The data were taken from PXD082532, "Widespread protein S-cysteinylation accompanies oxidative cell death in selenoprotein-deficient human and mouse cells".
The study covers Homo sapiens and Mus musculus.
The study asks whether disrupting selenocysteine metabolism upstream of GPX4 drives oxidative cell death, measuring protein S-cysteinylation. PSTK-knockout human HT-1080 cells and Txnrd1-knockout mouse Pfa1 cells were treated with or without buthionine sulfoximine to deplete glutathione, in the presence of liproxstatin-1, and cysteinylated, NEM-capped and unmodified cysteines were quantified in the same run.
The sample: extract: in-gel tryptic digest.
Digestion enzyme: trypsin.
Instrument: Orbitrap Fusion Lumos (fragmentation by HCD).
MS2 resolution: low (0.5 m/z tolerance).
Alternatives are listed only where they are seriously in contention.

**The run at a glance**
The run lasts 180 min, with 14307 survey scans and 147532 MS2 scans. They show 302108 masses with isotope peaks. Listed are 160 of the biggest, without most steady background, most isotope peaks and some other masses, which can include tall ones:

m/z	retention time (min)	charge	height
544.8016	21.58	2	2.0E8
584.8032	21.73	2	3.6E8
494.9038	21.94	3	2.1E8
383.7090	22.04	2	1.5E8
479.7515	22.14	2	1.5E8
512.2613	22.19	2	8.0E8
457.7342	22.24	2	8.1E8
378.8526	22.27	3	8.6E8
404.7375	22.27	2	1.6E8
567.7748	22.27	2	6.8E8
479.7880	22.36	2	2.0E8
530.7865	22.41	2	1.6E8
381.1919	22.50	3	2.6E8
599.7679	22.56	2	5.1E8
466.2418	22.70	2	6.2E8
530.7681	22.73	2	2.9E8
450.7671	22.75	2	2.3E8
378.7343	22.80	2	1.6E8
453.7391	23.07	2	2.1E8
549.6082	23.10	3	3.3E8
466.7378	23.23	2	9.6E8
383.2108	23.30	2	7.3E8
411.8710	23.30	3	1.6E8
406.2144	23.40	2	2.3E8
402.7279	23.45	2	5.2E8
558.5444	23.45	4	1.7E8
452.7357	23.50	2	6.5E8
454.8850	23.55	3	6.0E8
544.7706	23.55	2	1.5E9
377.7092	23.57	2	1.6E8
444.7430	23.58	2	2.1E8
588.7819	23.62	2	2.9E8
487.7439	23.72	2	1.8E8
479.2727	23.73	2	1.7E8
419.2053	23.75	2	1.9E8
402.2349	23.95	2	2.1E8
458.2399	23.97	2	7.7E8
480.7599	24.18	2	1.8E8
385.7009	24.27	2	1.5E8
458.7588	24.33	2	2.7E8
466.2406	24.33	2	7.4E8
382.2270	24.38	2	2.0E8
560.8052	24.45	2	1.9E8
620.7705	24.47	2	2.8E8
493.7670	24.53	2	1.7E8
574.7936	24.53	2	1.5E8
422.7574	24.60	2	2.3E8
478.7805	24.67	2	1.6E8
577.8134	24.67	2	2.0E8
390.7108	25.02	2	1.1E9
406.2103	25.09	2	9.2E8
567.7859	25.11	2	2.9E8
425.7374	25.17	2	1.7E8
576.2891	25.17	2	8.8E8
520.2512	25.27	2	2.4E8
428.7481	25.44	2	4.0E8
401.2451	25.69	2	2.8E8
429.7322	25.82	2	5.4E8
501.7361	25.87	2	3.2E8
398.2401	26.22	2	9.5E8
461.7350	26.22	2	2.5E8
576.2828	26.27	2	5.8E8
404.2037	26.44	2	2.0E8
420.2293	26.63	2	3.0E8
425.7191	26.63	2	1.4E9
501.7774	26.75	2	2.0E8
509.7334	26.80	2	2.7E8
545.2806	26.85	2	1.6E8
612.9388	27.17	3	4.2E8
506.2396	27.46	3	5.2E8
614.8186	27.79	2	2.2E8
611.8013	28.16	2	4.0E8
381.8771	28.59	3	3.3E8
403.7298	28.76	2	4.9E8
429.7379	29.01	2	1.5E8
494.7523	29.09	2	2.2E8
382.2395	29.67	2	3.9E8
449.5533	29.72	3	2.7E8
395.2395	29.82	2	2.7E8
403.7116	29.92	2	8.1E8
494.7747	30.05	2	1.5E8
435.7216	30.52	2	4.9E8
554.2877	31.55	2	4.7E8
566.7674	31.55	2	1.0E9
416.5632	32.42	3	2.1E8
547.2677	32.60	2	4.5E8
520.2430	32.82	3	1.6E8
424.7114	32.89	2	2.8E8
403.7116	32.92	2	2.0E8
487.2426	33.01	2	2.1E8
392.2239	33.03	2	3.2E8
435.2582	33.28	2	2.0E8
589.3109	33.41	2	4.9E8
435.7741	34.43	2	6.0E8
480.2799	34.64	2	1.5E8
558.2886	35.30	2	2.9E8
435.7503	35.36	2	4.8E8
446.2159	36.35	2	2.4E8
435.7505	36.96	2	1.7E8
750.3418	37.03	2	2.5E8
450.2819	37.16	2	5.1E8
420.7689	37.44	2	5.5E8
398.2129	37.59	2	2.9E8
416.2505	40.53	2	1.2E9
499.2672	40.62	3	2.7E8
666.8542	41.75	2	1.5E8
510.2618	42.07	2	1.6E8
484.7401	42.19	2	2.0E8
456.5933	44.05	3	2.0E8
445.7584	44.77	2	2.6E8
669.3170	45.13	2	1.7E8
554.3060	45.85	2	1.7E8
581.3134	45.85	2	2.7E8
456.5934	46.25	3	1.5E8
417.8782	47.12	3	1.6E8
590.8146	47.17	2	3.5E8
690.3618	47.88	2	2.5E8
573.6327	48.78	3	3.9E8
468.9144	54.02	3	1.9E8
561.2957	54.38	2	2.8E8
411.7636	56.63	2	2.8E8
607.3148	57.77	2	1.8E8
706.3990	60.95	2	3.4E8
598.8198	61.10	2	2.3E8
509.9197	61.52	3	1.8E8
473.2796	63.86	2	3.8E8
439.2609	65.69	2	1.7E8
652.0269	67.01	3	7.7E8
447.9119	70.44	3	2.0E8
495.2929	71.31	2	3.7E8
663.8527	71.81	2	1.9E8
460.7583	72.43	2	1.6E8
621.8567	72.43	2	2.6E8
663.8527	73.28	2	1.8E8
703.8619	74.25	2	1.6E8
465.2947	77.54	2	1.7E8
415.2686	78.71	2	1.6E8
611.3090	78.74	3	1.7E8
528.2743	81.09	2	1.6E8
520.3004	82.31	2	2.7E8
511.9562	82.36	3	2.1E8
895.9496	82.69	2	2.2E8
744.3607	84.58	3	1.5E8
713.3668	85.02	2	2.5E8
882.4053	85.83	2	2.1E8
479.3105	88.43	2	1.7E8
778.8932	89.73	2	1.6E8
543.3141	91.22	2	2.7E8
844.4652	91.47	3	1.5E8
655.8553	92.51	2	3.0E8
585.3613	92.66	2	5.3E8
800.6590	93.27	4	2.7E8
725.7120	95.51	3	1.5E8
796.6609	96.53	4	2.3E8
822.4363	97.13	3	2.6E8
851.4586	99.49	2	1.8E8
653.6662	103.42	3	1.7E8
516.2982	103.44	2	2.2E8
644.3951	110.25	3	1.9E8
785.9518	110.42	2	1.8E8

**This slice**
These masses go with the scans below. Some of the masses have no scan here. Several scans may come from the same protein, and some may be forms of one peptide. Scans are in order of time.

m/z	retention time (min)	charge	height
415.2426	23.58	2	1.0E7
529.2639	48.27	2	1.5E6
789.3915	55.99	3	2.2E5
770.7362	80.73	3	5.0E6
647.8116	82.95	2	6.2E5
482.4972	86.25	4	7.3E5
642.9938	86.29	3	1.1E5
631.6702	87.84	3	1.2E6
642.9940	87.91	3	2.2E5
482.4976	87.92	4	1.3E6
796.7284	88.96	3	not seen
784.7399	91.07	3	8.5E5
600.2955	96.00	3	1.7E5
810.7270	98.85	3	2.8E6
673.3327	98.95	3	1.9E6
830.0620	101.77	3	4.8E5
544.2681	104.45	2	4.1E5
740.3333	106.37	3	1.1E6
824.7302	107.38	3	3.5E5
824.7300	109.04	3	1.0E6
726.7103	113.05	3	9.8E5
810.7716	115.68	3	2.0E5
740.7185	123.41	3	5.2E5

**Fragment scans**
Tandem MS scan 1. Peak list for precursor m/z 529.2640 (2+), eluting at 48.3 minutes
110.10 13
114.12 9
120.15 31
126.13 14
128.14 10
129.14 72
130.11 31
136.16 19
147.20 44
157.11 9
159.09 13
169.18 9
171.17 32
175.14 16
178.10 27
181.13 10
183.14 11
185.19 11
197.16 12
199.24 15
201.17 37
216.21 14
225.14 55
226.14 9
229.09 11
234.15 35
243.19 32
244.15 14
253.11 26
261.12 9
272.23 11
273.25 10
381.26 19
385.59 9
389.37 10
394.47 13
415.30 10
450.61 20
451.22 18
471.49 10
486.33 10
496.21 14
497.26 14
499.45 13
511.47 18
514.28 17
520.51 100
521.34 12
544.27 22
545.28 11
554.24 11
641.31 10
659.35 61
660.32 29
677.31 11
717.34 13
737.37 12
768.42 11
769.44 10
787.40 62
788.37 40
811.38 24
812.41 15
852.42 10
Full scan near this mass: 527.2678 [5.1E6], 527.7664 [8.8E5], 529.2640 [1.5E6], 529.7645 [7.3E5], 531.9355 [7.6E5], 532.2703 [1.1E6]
Ion assignments: 520.51 precursor-H2O²⁺; 129.14 y1-H2O; 787.40 y6; 659.35 y5; 147.20 y1; 788.37 y6 isotope; 234.15 y2; 243.19 a2; 120.15 imm(F); 253.11 b2-H2O; 544.27 y4; 136.16 imm(Y); 381.26 y3 or b3-H2O; 514.28 b4; 497.26 b4-NH3; 496.21 b4-H2O; 216.21 y2-H2O; 394.47 y6²⁺; 677.31 b5; 641.31 y5-H2O
Candidate sequences:
#1 [Acetyl]-DLKDYFSK [0.80]
Source protein: Heterogeneous nuclear ribonucleoprotein D0 (HNRNPD, Q14103, Homo sapiens), if the peptide is right

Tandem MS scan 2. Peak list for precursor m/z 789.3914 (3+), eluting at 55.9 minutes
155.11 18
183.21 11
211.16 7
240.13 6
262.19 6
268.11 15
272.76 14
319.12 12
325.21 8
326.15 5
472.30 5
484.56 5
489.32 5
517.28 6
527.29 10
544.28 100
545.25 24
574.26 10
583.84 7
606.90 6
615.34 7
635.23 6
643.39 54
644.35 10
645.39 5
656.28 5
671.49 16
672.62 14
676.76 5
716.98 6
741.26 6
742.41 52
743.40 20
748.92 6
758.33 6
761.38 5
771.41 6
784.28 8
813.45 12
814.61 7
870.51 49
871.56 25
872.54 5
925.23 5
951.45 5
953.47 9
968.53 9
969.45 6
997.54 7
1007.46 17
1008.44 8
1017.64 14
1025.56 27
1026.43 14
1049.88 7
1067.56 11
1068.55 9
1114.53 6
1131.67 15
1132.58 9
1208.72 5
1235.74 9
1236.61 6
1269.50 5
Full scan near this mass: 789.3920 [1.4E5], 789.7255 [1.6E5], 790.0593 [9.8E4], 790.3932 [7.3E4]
Ion assignments: 544.28 y5; 643.39 y6; 742.41 y7; 870.51 y9; 1025.56 b11; 871.56 y9 isotope; 545.25 y5 isotope; 743.40 y7 isotope; 155.11 b2; 1007.46 b11-H2O; 671.49 y13²⁺; 268.11 b3; 1131.67 y11; 1017.64 y10; 272.76 y5²⁺; 1026.43 b11 isotope; 319.12 y3; 813.45 y8; 183.21 b4²⁺; 644.35 y6 isotope; 527.29 y5-NH3; 1235.74 b13; 1132.58 y11 isotope; 784.28 b8; 814.61 y8 isotope; 997.54 a11; 748.92 b15²⁺; 262.19 y2; 1236.61 b13 isotope; 1114.53 y11-NH3; 240.13 a3; 656.28 b7; 951.45 b20-H2O²⁺
Candidate sequences:
#1 GPIPSGM[Oxidation]QGPSPINM[Oxidation]GAVVPQGSR [0.99]
Source protein: Cleavage stimulation factor subunit 2 (CSTF2, P33240, Homo sapiens)

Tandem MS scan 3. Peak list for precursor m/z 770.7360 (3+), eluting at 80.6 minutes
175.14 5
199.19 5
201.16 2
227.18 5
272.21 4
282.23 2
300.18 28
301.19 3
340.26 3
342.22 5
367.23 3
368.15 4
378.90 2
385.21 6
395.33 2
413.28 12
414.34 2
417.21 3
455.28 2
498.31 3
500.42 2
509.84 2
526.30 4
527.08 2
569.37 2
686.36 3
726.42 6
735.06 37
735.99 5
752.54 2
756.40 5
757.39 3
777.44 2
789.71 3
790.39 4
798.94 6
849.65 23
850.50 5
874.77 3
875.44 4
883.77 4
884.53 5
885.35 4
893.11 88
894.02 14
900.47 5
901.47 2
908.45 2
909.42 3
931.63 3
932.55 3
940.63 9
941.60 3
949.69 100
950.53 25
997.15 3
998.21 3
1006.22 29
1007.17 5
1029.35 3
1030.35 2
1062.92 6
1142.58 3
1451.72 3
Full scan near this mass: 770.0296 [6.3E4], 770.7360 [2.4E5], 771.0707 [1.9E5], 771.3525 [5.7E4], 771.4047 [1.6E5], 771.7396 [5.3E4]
Ion assignments: 949.69 y17²⁺; 893.11 y16²⁺; 735.06 y13²⁺; 1006.22 y18²⁺; 300.18 b3; 849.65 y15²⁺; 413.28 b4; 940.63 y17-H2O²⁺; 798.94 y14²⁺; 385.21 a4; 900.47 y8; 756.40 y6; 175.14 y1; 272.21 a3; 526.30 b5; 417.21 y3; 1451.72 y13-NH3; 757.39 y6 isotope; 901.47 y8 isotope; 282.23 b3-H2O; 395.33 b4-H2O; 414.34 b4 isotope
Candidate sequences:
#1 ADLLLSTQPGREEGSPLELER [0.99]
Source protein: Amino acid transporter heavy chain SLC3A2 (SLC3A2, P08195, Homo sapiens)

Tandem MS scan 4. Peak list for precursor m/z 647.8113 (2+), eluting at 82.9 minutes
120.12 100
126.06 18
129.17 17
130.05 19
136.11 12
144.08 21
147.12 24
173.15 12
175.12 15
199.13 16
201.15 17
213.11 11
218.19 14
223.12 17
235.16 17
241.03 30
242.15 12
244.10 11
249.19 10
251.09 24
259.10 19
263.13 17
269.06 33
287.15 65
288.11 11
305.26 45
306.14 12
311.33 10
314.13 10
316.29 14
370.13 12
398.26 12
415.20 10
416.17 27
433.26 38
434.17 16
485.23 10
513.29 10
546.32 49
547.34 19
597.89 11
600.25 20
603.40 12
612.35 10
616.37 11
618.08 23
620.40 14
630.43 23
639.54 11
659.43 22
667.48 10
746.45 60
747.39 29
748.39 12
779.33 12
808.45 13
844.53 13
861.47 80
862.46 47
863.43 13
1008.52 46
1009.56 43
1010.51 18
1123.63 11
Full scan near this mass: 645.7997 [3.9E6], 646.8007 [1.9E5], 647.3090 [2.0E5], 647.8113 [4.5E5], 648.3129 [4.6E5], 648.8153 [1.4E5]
Ion assignments: 120.12 imm(F); 861.47 y8; 287.15 b2; 746.45 y7; 546.32 y5; 1008.52 y9; 305.26 y3; 433.26 y4; 269.06 b2-H2O; 747.39 y7 isotope; 416.17 b3-H2O; 147.12 y1; 659.43 y6; 144.08 a1; 259.10 a2; 130.05 y1-NH3; 547.34 y5 isotope; 201.15 y2-NH3; 129.17 y1-H2O; 434.17 b3; 218.19 y2; 1123.63 y10; 415.20 y4-H2O
Candidate sequences:
#1 [Acetyl]-EDFDSLLQSAK [0.80]
Source protein: Amino acid transporter heavy chain SLC3A2 (SLC3A2, P08195, Homo sapiens), if the peptide is right

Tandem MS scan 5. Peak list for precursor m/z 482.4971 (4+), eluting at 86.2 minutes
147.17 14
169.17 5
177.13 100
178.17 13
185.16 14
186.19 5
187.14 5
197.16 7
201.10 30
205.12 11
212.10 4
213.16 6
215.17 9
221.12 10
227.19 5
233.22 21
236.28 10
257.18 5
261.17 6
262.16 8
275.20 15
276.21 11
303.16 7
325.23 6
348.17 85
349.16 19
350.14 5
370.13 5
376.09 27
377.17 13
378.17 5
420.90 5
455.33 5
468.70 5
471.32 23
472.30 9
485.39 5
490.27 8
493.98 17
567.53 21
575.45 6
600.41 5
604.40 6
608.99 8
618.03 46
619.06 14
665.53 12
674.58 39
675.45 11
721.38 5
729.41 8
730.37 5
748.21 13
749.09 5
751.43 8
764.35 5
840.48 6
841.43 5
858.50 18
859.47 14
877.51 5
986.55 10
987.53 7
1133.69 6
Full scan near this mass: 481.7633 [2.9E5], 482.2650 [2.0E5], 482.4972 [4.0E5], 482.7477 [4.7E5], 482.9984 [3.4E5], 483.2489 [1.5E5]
Ion assignments: 177.13 a2; 618.03 y10²⁺; 674.58 y11²⁺; 471.32 y4; 567.53 y9²⁺; 858.50 y7; 493.98 y8²⁺; 275.20 y2; 147.17 y1; 748.21 y12²⁺; 665.53 y11-H2O²⁺; 205.12 b2; 236.28 y4²⁺; 986.55 y8; 472.30 y4 isotope; 729.41 y6; 608.99 y10-H2O²⁺; 987.53 y8 isotope; 840.48 y7-H2O; 1133.69 y9; 187.14 b2-H2O; 600.41 y5; 730.37 y6 isotope; 257.18 y2-H2O
Candidate sequences:
#1 GFC[Nethylmaleimide]FITFKEEEPVKK [0.99]
Source protein: Heterogeneous nuclear ribonucleoprotein D0 (HNRNPD, Q14103, Homo sapiens)

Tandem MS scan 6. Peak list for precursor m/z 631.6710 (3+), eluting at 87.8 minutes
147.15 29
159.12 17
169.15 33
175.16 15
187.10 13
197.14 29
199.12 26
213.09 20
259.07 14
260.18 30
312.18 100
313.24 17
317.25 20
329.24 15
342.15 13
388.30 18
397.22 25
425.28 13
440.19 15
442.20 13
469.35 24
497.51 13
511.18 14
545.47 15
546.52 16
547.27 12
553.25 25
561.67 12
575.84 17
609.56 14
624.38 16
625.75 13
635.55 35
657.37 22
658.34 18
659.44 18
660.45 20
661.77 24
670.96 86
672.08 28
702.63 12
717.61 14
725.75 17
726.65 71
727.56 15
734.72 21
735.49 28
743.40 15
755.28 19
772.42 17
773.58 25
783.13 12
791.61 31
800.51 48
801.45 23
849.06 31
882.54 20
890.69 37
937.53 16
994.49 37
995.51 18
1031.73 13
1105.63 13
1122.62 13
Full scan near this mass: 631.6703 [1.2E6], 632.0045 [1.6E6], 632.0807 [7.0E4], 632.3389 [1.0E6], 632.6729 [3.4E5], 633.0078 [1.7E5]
Ion assignments: 312.18 b3; 670.96 y14²⁺; 800.51 y9; 994.49 y11; 635.55 y13²⁺; 169.15 a2; 791.61 y16²⁺; 849.06 y17²⁺; 260.18 y2; 197.14 b2; 147.15 y1; 553.25 b5; 397.22 a4; 469.35 y10²⁺; 801.45 y9 isotope; 317.25 y3; 388.30 y4; 995.51 y11 isotope; 159.12 y3²⁺; 575.84 b11²⁺; 624.38 b6; 937.53 y10; 743.40 y8; 425.28 b4; 625.75 precursor-H2O³⁺; 1122.62 y12
Candidate sequences:
#1 [Delta:H(2)C(2)]-IGDLQAFQGHGAGNLAGLK [0.80]
Source protein: Amino acid transporter heavy chain SLC3A2 (SLC3A2, P08195, Homo sapiens), if the peptide is right

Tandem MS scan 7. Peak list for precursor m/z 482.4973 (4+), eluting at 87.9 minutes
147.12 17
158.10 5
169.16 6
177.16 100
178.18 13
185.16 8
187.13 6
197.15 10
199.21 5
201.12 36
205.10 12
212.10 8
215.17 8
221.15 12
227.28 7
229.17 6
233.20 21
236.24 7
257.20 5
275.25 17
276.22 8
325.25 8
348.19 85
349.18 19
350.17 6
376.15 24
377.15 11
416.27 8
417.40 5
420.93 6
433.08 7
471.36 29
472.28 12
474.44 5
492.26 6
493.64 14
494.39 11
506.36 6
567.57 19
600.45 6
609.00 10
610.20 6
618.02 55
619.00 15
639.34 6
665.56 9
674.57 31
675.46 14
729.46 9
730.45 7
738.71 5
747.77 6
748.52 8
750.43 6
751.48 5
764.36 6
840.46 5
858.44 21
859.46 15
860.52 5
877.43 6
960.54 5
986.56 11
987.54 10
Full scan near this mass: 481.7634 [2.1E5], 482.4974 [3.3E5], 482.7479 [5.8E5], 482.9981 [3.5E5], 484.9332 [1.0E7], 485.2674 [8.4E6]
The same precursor as scan 5, but 2 min later. Shared peaks include that scan's y4²⁺, y5, y6, y7, y8, y9²⁺, y10²⁺ and y11²⁺.
Ion assignments: 177.16 a2; 618.02 y10²⁺; 674.57 y11²⁺; 471.36 y4; 858.44 y7; 567.57 y9²⁺; 147.12 y1; 275.25 y2; 472.28 y4 isotope; 205.10 b2; 986.56 y8; 609.00 y10-H2O²⁺; 665.56 y11-H2O²⁺; 729.46 y6; 236.24 y4²⁺; 433.08 b3; 187.13 b2-H2O; 600.45 y5; 840.46 y7-H2O; 257.20 y2-H2O
Candidate sequences:
#1 GFC[Nethylmaleimide]FITFKEEEPVKK [0.99]
Source protein: Heterogeneous nuclear ribonucleoprotein D0 (HNRNPD, Q14103, Homo sapiens)

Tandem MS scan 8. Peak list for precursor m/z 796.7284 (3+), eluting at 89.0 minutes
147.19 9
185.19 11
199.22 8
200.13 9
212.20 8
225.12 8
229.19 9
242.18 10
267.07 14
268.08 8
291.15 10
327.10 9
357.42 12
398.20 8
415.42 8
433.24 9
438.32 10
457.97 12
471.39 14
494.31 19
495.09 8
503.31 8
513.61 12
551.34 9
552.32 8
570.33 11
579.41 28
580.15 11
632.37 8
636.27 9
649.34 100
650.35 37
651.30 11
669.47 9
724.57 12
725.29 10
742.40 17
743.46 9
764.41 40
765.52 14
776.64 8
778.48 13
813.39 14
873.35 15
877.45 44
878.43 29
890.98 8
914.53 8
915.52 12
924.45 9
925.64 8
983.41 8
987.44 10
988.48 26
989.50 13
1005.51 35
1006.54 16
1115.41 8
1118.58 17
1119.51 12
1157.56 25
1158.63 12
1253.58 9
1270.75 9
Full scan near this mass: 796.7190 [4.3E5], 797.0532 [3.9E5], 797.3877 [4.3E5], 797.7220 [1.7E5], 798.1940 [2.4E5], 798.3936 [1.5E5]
Ion assignments: none made
Candidate sequences: none found

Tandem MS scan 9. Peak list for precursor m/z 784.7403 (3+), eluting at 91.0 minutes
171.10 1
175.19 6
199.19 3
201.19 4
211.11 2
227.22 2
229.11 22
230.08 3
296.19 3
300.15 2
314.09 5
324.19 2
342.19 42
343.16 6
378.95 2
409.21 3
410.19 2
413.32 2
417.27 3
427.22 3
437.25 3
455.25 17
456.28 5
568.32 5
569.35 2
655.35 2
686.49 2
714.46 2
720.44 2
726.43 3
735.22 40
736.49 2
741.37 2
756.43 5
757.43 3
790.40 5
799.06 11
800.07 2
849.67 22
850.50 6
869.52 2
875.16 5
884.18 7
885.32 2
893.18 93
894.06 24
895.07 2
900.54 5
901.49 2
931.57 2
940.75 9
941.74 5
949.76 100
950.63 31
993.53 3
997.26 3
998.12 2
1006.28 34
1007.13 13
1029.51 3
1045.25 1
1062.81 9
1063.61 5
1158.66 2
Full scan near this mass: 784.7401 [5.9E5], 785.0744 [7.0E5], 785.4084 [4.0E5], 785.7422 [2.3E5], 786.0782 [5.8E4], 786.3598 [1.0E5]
Against scan 3, this peptide measures about 42.01 Da heavier. The peaks in common include scan 3's y1, y3, y8, y13²⁺, y15²⁺, y16²⁺, y17²⁺ and y18²⁺. Shifted by that mass: that scan's b3 to 342.19, b4 to 455.25, b5 to 568.32.
Ion assignments: 949.76 y17²⁺; 893.18 y16²⁺; 342.19 b3; 735.22 y13²⁺; 1006.28 y18²⁺; 229.11 b2; 849.67 y15²⁺; 455.25 b4; 799.06 y14²⁺ or b15²⁺; 1062.81 y19²⁺; 940.75 y17-H2O²⁺; 175.19 y1; 314.09 a3; 568.32 b5; 900.54 y8; 456.28 b4 isotope; 201.19 a2; 417.27 y3; 427.22 a4; 1029.51 y9; 437.25 b4-H2O; 324.19 b3-H2O; 901.49 y8 isotope; 686.49 y12²⁺; 569.35 b5 isotope; 1158.66 y10; 655.35 b6
Candidate sequences:
#1 [Acetyl]-ADLLLSTQPGREEGSPLELER [0.85]
Source protein: Amino acid transporter heavy chain SLC3A2 (SLC3A2, P08195, Homo sapiens)

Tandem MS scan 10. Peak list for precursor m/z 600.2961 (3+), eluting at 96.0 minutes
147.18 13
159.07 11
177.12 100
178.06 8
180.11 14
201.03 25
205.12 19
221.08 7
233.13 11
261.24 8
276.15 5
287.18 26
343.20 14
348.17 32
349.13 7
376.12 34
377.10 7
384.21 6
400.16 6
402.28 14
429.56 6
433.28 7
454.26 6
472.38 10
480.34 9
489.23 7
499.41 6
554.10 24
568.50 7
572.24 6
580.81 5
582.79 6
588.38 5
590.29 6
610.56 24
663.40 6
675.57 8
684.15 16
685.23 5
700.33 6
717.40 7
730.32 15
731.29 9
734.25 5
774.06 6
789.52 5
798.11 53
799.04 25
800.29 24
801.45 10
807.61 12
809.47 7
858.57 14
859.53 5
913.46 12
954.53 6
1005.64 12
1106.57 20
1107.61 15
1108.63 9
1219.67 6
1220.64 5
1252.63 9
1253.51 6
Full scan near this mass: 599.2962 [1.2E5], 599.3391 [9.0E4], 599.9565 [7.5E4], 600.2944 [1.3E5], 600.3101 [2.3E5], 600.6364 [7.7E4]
Relative to scan 5, this peptide measures about 128.09 Da lighter. Shared peaks include that scan's b2 and y1. Shifted by that mass: that scan's y4 to 343.20 (y3 here), y5 to 472.38 (y4 here), y7 to 730.32 (y6 here), y8 to 858.57 (y7 here), y9 to 1005.64 (y8 here).
Ion assignments: 177.12 a2; 798.11 y12²⁺; 287.18 y7³⁺; 610.56 y10²⁺; 554.10 y9²⁺; 1106.57 y9; 205.12 b2; 684.15 y11²⁺; 1107.61 y9 isotope; 730.32 y6; 858.57 y7; 343.20 y3; 147.18 y1; 1005.64 y8; 472.38 y4; 731.29 y6 isotope; 433.28 b3; 1219.67 y10; 454.26 y4-H2O; 1220.64 y10 isotope; 859.53 y7 isotope
Candidate sequences:
#1 GFC[Nethylmaleimide]FITFKEEEPVK [0.99]
Source protein: Heterogeneous nuclear ribonucleoprotein D0 (HNRNPD, Q14103, Homo sapiens)

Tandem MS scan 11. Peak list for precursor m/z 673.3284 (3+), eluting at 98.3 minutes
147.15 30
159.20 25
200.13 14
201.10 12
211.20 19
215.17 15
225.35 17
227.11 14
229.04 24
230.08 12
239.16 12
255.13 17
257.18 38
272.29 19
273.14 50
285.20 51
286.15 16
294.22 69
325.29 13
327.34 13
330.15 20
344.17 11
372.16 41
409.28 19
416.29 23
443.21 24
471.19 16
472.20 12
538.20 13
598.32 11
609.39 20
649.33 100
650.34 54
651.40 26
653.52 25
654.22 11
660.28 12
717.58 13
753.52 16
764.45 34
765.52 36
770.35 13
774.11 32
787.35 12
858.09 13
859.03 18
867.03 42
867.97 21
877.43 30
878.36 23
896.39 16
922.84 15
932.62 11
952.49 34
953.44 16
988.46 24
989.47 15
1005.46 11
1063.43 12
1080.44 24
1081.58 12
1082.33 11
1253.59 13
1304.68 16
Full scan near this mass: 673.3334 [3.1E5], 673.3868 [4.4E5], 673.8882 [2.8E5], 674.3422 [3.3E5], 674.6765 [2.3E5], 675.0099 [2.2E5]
Ion assignments: 649.33 y6; 650.34 y6 isotope; 273.14 b2; 372.16 b3; 764.45 y7; 877.43 y8; 147.15 y1; 988.46 y9-NH3; 443.21 b4; 255.13 b2-H2O; 989.47 y9-NH3 isotope; 770.35 b7-NH3; 325.29 y6²⁺; 787.35 b7; 344.17 a3; 1005.46 y9; 654.22 b6-H2O
Candidate sequences:
#1 [Acetyl]-DDVAQTDLLQIDPNFGSK [0.85]
Source protein: Amino acid transporter heavy chain SLC3A2 (SLC3A2, P08195, Homo sapiens)

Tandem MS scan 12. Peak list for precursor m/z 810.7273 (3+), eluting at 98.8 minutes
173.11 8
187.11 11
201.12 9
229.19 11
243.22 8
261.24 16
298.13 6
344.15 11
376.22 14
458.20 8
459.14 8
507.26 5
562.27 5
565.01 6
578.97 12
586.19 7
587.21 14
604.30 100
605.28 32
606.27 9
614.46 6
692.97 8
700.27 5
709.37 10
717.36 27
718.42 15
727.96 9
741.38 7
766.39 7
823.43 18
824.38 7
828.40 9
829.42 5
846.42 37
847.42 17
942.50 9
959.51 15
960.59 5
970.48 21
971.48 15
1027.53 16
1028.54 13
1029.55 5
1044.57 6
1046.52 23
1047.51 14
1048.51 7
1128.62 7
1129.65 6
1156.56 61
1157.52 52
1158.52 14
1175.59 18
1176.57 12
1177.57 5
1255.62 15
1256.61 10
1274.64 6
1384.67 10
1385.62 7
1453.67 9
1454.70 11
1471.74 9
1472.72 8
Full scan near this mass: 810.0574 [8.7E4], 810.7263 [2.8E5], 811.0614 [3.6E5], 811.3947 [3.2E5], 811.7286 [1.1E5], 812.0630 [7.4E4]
Ion assignments: 604.30 y5; 1156.56 b10; 1157.52 b10 isotope; 846.42 y7; 605.28 y5 isotope; 717.36 y6; 1046.52 y9; 970.48 b8; 1175.59 y10; 823.43 b7; 847.42 y7 isotope; 1027.53 b9; 261.24 y2; 971.48 b8 isotope; 718.42 y6 isotope; 1255.62 b11; 959.51 y8; 376.22 y3; 1047.51 y9 isotope; 587.21 y5-NH3; 578.97 b10²⁺; 1176.57 y10 isotope; 1454.70 b13-NH3; 709.37 b5; 1384.67 b12; 1256.61 b11 isotope; 942.50 y8-NH3 or a8; 828.40 y7-H2O; 1471.74 b13; 1453.67 b13-H2O; 243.22 y2-H2O; 1472.72 b13 isotope; 692.97 b12²⁺; 824.38 b7 isotope; 1385.62 b12 isotope; 586.19 y5-H2O; 766.39 b6; 1274.64 y11; 507.26 y4; 700.27 y6-NH3; 562.27 b4; 960.59 y8 isotope
Candidate sequences:
#1 IREYFGGFGEVESIELPMDNK [0.99]
Source protein: Heterogeneous nuclear ribonucleoprotein D0 (HNRNPD, Q14103, Homo sapiens)

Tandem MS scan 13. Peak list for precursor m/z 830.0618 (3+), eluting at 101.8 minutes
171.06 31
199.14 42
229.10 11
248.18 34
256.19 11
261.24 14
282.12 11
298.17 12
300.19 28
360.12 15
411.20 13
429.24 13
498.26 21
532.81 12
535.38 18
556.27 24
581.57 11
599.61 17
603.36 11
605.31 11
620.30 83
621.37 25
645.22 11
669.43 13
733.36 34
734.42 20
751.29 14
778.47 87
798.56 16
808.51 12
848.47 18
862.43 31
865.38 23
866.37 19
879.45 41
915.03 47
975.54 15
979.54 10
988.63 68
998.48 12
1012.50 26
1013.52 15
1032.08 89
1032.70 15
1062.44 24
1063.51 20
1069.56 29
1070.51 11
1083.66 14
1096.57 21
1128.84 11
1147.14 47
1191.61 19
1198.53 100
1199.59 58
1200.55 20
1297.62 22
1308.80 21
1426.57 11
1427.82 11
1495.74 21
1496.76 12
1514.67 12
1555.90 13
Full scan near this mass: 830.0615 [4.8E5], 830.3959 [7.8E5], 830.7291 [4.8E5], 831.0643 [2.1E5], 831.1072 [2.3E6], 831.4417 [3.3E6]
Ion assignments: 1198.53 b10; 778.47 y20³⁺; 620.30 y5; 1199.59 b10 isotope; 733.36 y6; 862.43 y7; 1069.56 b9; 1012.50 b8; 621.37 y5 isotope; 1062.44 y9; 865.38 b7; 1297.62 b11; 734.42 y6 isotope; 1063.51 y9 isotope; 1191.61 y10; 848.47 b7-NH3; 535.38 b9²⁺; 975.54 y8; 1013.52 b8 isotope; 261.24 y2; 751.29 b5; 808.51 b6; 1070.51 b9 isotope; 1426.57 b12
Candidate sequences:
#1 [Acetyl]-IREYFGGFGEVESIELPM[Oxidation]DNK [0.65]
Source protein: Heterogeneous nuclear ribonucleoprotein D0 (HNRNPD, Q14103, Homo sapiens), if the peptide is right

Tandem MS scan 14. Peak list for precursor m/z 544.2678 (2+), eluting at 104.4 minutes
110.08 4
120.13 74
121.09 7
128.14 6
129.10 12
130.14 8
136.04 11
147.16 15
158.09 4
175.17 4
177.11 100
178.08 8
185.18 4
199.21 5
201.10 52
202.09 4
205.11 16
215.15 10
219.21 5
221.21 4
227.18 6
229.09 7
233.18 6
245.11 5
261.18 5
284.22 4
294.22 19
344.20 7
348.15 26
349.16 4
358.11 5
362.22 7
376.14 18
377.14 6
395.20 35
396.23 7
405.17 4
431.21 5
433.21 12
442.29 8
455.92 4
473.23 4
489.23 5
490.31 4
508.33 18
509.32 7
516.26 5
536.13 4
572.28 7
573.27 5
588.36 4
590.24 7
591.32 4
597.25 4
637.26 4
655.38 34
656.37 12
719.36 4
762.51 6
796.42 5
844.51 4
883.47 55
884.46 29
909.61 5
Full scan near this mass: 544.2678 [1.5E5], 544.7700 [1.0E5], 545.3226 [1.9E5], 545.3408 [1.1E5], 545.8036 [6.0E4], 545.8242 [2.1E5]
Against scan 10, this peptide measures about 711.35 Da lighter. The peaks in common include that scan's b2, b3 and y1. Moved by the same mass, divided by the ion's charge: scan 10's y8 to 294.22 (y2 here), y9 to 395.20 (y3 here), y10 to 508.33 (y4 here), y12²⁺ to 442.29 (y6²⁺ here).
Ion assignments: 177.11 a2; 120.13 imm(F); 883.47 y6; 395.20 y3; 655.38 y5; 884.46 y6 isotope; 294.22 y2; 508.33 y4; 205.11 b2; 147.16 y1; 656.37 y5 isotope; 433.21 b3; 129.10 y1-H2O; 442.29 y6²⁺; 396.23 y3 isotope; 509.32 y4 isotope; 405.17 a3
Candidate sequences:
#1 GFC[Nethylmaleimide]FITFK [0.99]
Source protein: Heterogeneous nuclear ribonucleoprotein D0 (HNRNPD, Q14103, Homo sapiens)

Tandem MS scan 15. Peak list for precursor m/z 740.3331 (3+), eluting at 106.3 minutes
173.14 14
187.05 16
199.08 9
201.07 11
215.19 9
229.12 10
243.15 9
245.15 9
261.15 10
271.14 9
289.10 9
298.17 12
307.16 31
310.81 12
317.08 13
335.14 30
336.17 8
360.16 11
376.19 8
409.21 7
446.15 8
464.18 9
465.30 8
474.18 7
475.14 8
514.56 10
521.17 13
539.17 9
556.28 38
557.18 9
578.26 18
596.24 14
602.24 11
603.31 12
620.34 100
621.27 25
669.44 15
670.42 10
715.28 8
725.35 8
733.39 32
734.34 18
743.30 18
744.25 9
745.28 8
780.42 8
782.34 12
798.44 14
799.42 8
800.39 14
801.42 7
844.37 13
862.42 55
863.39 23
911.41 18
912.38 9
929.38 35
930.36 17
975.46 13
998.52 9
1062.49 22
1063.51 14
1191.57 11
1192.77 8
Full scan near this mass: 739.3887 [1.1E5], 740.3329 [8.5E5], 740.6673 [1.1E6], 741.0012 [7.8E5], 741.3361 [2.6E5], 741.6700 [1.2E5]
Ion assignments: 620.34 y5; 862.42 y7; 929.38 b8; 733.39 y6; 307.16 a2; 335.14 b2; 621.27 y5 isotope; 863.39 y7 isotope; 1062.49 y9; 578.26 b5-H2O; 734.34 y6 isotope; 743.30 b6; 911.41 b8-H2O; 930.36 b8 isotope; 1063.51 y9 isotope; 596.24 b5; 800.39 b7; 521.17 b4-H2O; 844.37 y7-H2O; 317.08 b2-H2O; 975.46 y8; 603.31 y5-NH3; 310.81 y5²⁺; 782.34 b7-H2O; 1191.57 y10; 602.24 y5-H2O; 261.15 y2; 464.18 b3-H2O; 243.15 y2-H2O; 912.38 b8-H2O isotope; 539.17 b4; 744.25 b6 isotope; 725.35 b6-H2O; 376.19 y3; 801.42 b7 isotope
Candidate sequences:
#1 [Acetyl]-EYFGGFGEVESIELPM[Oxidation]DNK [0.75]
Source protein: Heterogeneous nuclear ribonucleoprotein D0 (HNRNPD, Q14103, Homo sapiens), if the peptide is right

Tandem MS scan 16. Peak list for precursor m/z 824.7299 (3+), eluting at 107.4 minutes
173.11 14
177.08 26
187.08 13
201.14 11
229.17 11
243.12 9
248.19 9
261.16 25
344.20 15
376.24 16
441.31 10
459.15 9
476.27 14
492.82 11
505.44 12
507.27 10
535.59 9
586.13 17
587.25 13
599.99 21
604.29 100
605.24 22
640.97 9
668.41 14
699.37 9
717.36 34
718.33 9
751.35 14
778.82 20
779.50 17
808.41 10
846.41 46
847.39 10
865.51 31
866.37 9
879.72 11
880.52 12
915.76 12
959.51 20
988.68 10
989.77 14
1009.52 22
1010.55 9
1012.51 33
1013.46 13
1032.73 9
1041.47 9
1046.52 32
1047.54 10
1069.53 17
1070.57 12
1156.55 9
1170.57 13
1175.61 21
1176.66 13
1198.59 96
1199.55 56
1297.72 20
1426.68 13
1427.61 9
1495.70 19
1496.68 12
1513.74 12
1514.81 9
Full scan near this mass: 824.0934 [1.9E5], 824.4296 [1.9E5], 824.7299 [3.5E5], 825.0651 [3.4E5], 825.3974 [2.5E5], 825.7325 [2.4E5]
Compared with scan 12, the neutral mass is about 42.01 Da heavier. The peaks in common include scan 12's y2, y3, y4, y6, y7, y8, y9 and y10. Moved by the same mass: scan 12's b5 to 751.35, b6 to 808.41, b7 to 865.51, b8 to 1012.51, b9 to 1069.53.
Ion assignments: 604.29 y5 or b4; 1198.59 b10; 1199.55 b10 isotope; 846.41 y7; 717.36 y6; 1012.51 b8; 1046.52 y9; 865.51 b7; 261.16 y2; 599.99 b10²⁺; 1175.61 y10; 1297.72 b11; 959.51 y8; 1495.70 b13-H2O; 1069.53 b9; 376.24 y3; 751.35 b5; 1426.68 b12; 1176.66 y10 isotope; 1013.46 b8 isotope; 1070.57 b9 isotope; 1496.68 b13-H2O isotope; 1513.74 b13; 507.27 y4; 441.31 b3; 808.41 b6; 1047.54 y9 isotope; 1427.61 b12 isotope; 866.37 b7 isotope; 1514.81 b13 isotope; 243.12 y2-H2O; 699.37 y6-H2O; 718.33 y6 isotope
Candidate sequences:
#1 [Acetyl]-IREYFGGFGEVESIELPMDNK [0.70]
Source protein: Heterogeneous nuclear ribonucleoprotein D0 (HNRNPD, Q14103, Homo sapiens), if the peptide is right

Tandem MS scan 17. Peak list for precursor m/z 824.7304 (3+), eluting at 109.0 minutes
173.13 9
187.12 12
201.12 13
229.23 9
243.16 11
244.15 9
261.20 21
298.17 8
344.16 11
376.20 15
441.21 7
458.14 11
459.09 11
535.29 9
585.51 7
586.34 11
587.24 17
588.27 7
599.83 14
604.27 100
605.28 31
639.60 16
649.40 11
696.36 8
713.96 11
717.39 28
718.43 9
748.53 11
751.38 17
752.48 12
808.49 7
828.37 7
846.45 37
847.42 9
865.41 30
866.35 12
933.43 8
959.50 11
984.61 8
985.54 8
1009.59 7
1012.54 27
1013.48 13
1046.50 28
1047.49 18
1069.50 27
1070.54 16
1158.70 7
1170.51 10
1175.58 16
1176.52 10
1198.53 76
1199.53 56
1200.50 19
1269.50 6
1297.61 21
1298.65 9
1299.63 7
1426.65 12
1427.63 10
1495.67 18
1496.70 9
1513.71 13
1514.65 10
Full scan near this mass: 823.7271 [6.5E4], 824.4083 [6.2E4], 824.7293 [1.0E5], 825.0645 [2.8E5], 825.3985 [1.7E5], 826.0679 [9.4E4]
Compared with scan 12, this peptide measures about 42.01 Da heavier. Recurring here: that scan's y2, y3, y6, y7, y8, y9 and y10. Shifted by that mass: scan 12's b5 to 751.38, b6 to 808.49, b7 to 865.41, b8 to 1012.54, b9 to 1069.50.
Ion assignments: 604.27 y5 or b4; 1198.53 b10; 1199.53 b10 isotope; 846.45 y7; 865.41 b7; 1046.50 y9; 717.39 y6; 1012.54 b8; 1069.50 b9; 261.20 y2; 1297.61 b11; 1047.49 y9 isotope; 1495.67 b13-H2O; 587.24 b4-NH3 or y5-NH3; 751.38 b5; 1175.58 y10; 1070.54 b9 isotope; 376.20 y3; 599.83 b10²⁺; 1013.48 b8 isotope; 1513.71 b13; 1426.65 b12; 866.35 b7 isotope; 713.96 b12²⁺; 959.50 y8; 586.34 b4-H2O or y5-H2O; 243.16 y2-H2O; 649.40 b11²⁺; 748.53 b13-H2O²⁺; 1427.63 b12 isotope; 1514.65 b13 isotope; 1176.52 y10 isotope; 718.43 y6 isotope; 1496.70 b13-H2O isotope; 1298.65 b11 isotope; 535.29 b9²⁺; 984.61 a8; 808.49 b6; 828.37 y7-H2O; 441.21 b3
Candidate sequences:
#1 [Acetyl]-IREYFGGFGEVESIELPMDNK [0.55]
Source protein: Heterogeneous nuclear ribonucleoprotein D0 (HNRNPD, Q14103, Homo sapiens), if the peptide is right

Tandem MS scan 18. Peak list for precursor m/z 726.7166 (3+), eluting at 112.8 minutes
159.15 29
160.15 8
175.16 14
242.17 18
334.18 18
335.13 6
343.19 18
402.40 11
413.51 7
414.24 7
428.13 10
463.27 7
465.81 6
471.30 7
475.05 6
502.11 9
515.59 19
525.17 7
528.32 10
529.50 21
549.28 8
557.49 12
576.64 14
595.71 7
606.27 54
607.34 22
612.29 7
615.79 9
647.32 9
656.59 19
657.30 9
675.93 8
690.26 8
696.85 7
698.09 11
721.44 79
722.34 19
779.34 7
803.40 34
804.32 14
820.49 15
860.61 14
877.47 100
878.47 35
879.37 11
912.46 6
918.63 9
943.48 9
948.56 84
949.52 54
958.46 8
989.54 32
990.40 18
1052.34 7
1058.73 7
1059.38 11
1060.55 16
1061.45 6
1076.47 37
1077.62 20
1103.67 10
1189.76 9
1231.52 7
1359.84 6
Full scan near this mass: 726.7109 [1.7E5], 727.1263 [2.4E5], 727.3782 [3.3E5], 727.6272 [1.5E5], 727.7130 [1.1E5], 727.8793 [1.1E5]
Ion assignments: 877.47 y8; 948.56 y9; 721.44 y6; 949.52 y9 isotope; 606.27 y5; 1076.47 y10; 878.47 y8 isotope; 803.40 b7; 989.54 b8; 159.15 imm(W); 607.34 y5 isotope; 1077.62 y10 isotope; 722.34 y6 isotope; 343.19 b3; 990.40 b8 isotope; 820.49 y7; 804.32 b7 isotope; 175.16 y1; 402.40 b7²⁺ or y3; 918.63 y16²⁺; 615.79 b10²⁺; 1189.76 y11; 549.28 y4; 414.24 b4; 465.81 y9-H2O²⁺; 475.05 y9²⁺
Candidate sequences:
#1 VKDALEFWLQAGVDGFQVR [0.99]
Source protein: Amino acid transporter heavy chain SLC3A2 (SLC3A2, P08195, Homo sapiens)

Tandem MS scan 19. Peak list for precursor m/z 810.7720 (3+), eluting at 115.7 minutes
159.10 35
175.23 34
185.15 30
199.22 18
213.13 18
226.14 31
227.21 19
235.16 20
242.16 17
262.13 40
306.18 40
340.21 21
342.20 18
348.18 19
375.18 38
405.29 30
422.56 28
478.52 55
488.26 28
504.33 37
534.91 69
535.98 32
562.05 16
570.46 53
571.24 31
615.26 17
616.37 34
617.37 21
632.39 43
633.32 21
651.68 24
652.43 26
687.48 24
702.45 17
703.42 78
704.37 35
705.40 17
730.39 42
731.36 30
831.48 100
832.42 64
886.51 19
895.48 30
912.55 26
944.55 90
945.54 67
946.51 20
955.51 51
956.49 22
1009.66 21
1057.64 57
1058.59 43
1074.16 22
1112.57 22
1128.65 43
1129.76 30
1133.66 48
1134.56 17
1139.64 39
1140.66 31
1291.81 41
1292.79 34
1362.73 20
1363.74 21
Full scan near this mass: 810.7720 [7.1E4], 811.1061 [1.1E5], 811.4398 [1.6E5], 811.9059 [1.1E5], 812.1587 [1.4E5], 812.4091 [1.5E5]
Ion assignments: 831.48 y7; 944.55 y8; 703.42 y6; 945.54 y8 isotope; 832.42 y7 isotope; 1057.64 y9; 570.46 b10²⁺; 955.51 b8; 1128.65 y10 or b20²⁺; 1058.59 y9 isotope; 632.39 y5; 730.39 b6; 1291.81 y11; 262.13 b2; 306.18 y2; 1139.64 b10; 375.18 b3; 504.33 y4; 704.37 y6 isotope; 616.37 b5; 175.23 y1; 1292.79 y11 isotope; 1140.66 b10 isotope; 405.29 y3; 488.26 b4; 651.68 b11²⁺; 687.48 b12²⁺; 956.49 b8 isotope; 1363.74 y12 isotope; 633.32 y5 isotope; 1362.73 y12; 702.45 a6; 615.26 y5-NH3
Candidate sequences:
#1 NM[Oxidation]LLQNPQLAYALLQAQVVMR [0.99]
Source protein: Cleavage stimulation factor subunit 2 (CSTF2, P33240, Homo sapiens) (or a close relative)

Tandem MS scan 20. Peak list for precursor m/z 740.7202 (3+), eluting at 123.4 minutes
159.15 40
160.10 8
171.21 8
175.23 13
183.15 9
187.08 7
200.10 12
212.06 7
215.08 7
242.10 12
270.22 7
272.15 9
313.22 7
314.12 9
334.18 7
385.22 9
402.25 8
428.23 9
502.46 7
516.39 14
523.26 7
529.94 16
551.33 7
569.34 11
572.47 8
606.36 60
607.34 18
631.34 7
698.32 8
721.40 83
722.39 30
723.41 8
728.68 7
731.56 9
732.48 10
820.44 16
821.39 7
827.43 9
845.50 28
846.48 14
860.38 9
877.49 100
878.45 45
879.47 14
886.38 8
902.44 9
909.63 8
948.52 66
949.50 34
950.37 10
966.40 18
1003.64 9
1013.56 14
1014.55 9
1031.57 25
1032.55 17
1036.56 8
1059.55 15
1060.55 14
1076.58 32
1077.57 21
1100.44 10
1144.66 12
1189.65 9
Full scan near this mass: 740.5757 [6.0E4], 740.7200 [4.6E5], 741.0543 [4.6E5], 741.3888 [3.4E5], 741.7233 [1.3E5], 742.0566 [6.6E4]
Compared with scan 18, this peptide measures about 42.01 Da heavier. The peaks in common include that scan's y1, y5, y6, y7, y8, y9, y10 and y11. Moved by the same mass: that scan's b3 to 385.22, b7 to 845.50, b8 to 1031.57.
Ion assignments: 877.49 y8; 721.40 y6; 948.52 y9; 606.36 y5; 878.45 y8 isotope; 159.15 imm(W); 949.50 y9 isotope; 1076.58 y10; 722.39 y6 isotope; 845.50 b7; 1031.57 b8; 1077.57 y10 isotope; 607.34 y5 isotope; 1032.55 b8 isotope; 529.94 y10-H2O²⁺; 820.44 y7; 1059.55 y10-NH3; 516.39 b8²⁺; 1013.56 b8-H2O; 846.48 b7 isotope; 175.23 y1; 1144.66 b9; 569.34 b5; 1189.65 y11; 385.22 b3; 827.43 b7-H2O or b15-H2O²⁺; 402.25 y3; 698.32 b6; 270.22 b2; 821.39 y7 isotope; 551.33 b5-H2O
Candidate sequences:
#1 [Acetyl]-VKDALEFWLQAGVDGFQVR [0.85]
Source protein: Amino acid transporter heavy chain SLC3A2 (SLC3A2, P08195, Homo sapiens)

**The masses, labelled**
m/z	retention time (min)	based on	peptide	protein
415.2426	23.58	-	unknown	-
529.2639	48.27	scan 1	[Acetyl]-DLKDYFSK (uncertain)	HNRNPD, if the peptide is right
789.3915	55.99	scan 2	GPIPSGM[Oxidation]QGPSPINM[Oxidation]GAVVPQGSR	CSTF2
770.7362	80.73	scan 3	ADLLLSTQPGREEGSPLELER	SLC3A2
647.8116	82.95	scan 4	[Acetyl]-EDFDSLLQSAK (uncertain)	SLC3A2, if the peptide is right
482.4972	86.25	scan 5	GFC[Nethylmaleimide]FITFKEEEPVKK	HNRNPD
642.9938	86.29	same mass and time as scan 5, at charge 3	GFC[Nethylmaleimide]FITFKEEEPVKK	HNRNPD
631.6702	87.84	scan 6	[Delta:H(2)C(2)]-IGDLQAFQGHGAGNLAGLK (uncertain)	SLC3A2, if the peptide is right
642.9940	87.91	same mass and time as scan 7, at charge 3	GFC[Nethylmaleimide]FITFKEEEPVKK	HNRNPD
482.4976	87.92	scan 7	GFC[Nethylmaleimide]FITFKEEEPVKK	HNRNPD
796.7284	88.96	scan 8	unknown	-
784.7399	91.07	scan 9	[Acetyl]-ADLLLSTQPGREEGSPLELER	SLC3A2
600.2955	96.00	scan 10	GFC[Nethylmaleimide]FITFKEEEPVK	HNRNPD
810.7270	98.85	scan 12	IREYFGGFGEVESIELPMDNK	HNRNPD
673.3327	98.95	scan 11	[Acetyl]-DDVAQTDLLQIDPNFGSK	SLC3A2
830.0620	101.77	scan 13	[Acetyl]-IREYFGGFGEVESIELPM[Oxidation]DNK (uncertain)	HNRNPD, if the peptide is right
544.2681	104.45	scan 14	GFC[Nethylmaleimide]FITFK	HNRNPD
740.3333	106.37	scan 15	[Acetyl]-EYFGGFGEVESIELPM[Oxidation]DNK (uncertain)	HNRNPD, if the peptide is right
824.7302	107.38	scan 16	[Acetyl]-IREYFGGFGEVESIELPMDNK (uncertain)	HNRNPD, if the peptide is right
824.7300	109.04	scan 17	[Acetyl]-IREYFGGFGEVESIELPMDNK (uncertain)	HNRNPD, if the peptide is right
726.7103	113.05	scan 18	VKDALEFWLQAGVDGFQVR	SLC3A2
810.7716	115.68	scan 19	NM[Oxidation]LLQNPQLAYALLQAQVVMR	CSTF2 (or a close relative)
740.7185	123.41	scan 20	[Acetyl]-VKDALEFWLQAGVDGFQVR	SLC3A2

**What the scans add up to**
- Scans 2 and 19: 2 peptides of Cleavage stimulation factor subunit 2 (CSTF2, P33240, Homo sapiens). These scans cover residues 160-180 and 476-499 of its 577 residues. 1 of the peptides could also come from a close relative.
- Scans 3, 9, 11, 18 and 20: 3 peptides of Amino acid transporter heavy chain SLC3A2 (SLC3A2, P08195, Homo sapiens). These scans cover residues 270-287, 330-348 and 593-613 of its 630 residues. Scans 4 and 6 may belong here too.
- Scans 5, 7, 10, 12 and 14: 4 peptides of Heterogeneous nuclear ribonucleoprotein D0 (HNRNPD, Q14103, Homo sapiens). These scans cover residues 198-218 and 224-238 of its 355 residues. Scans 1, 13, 15, 16 and 17 may belong here too.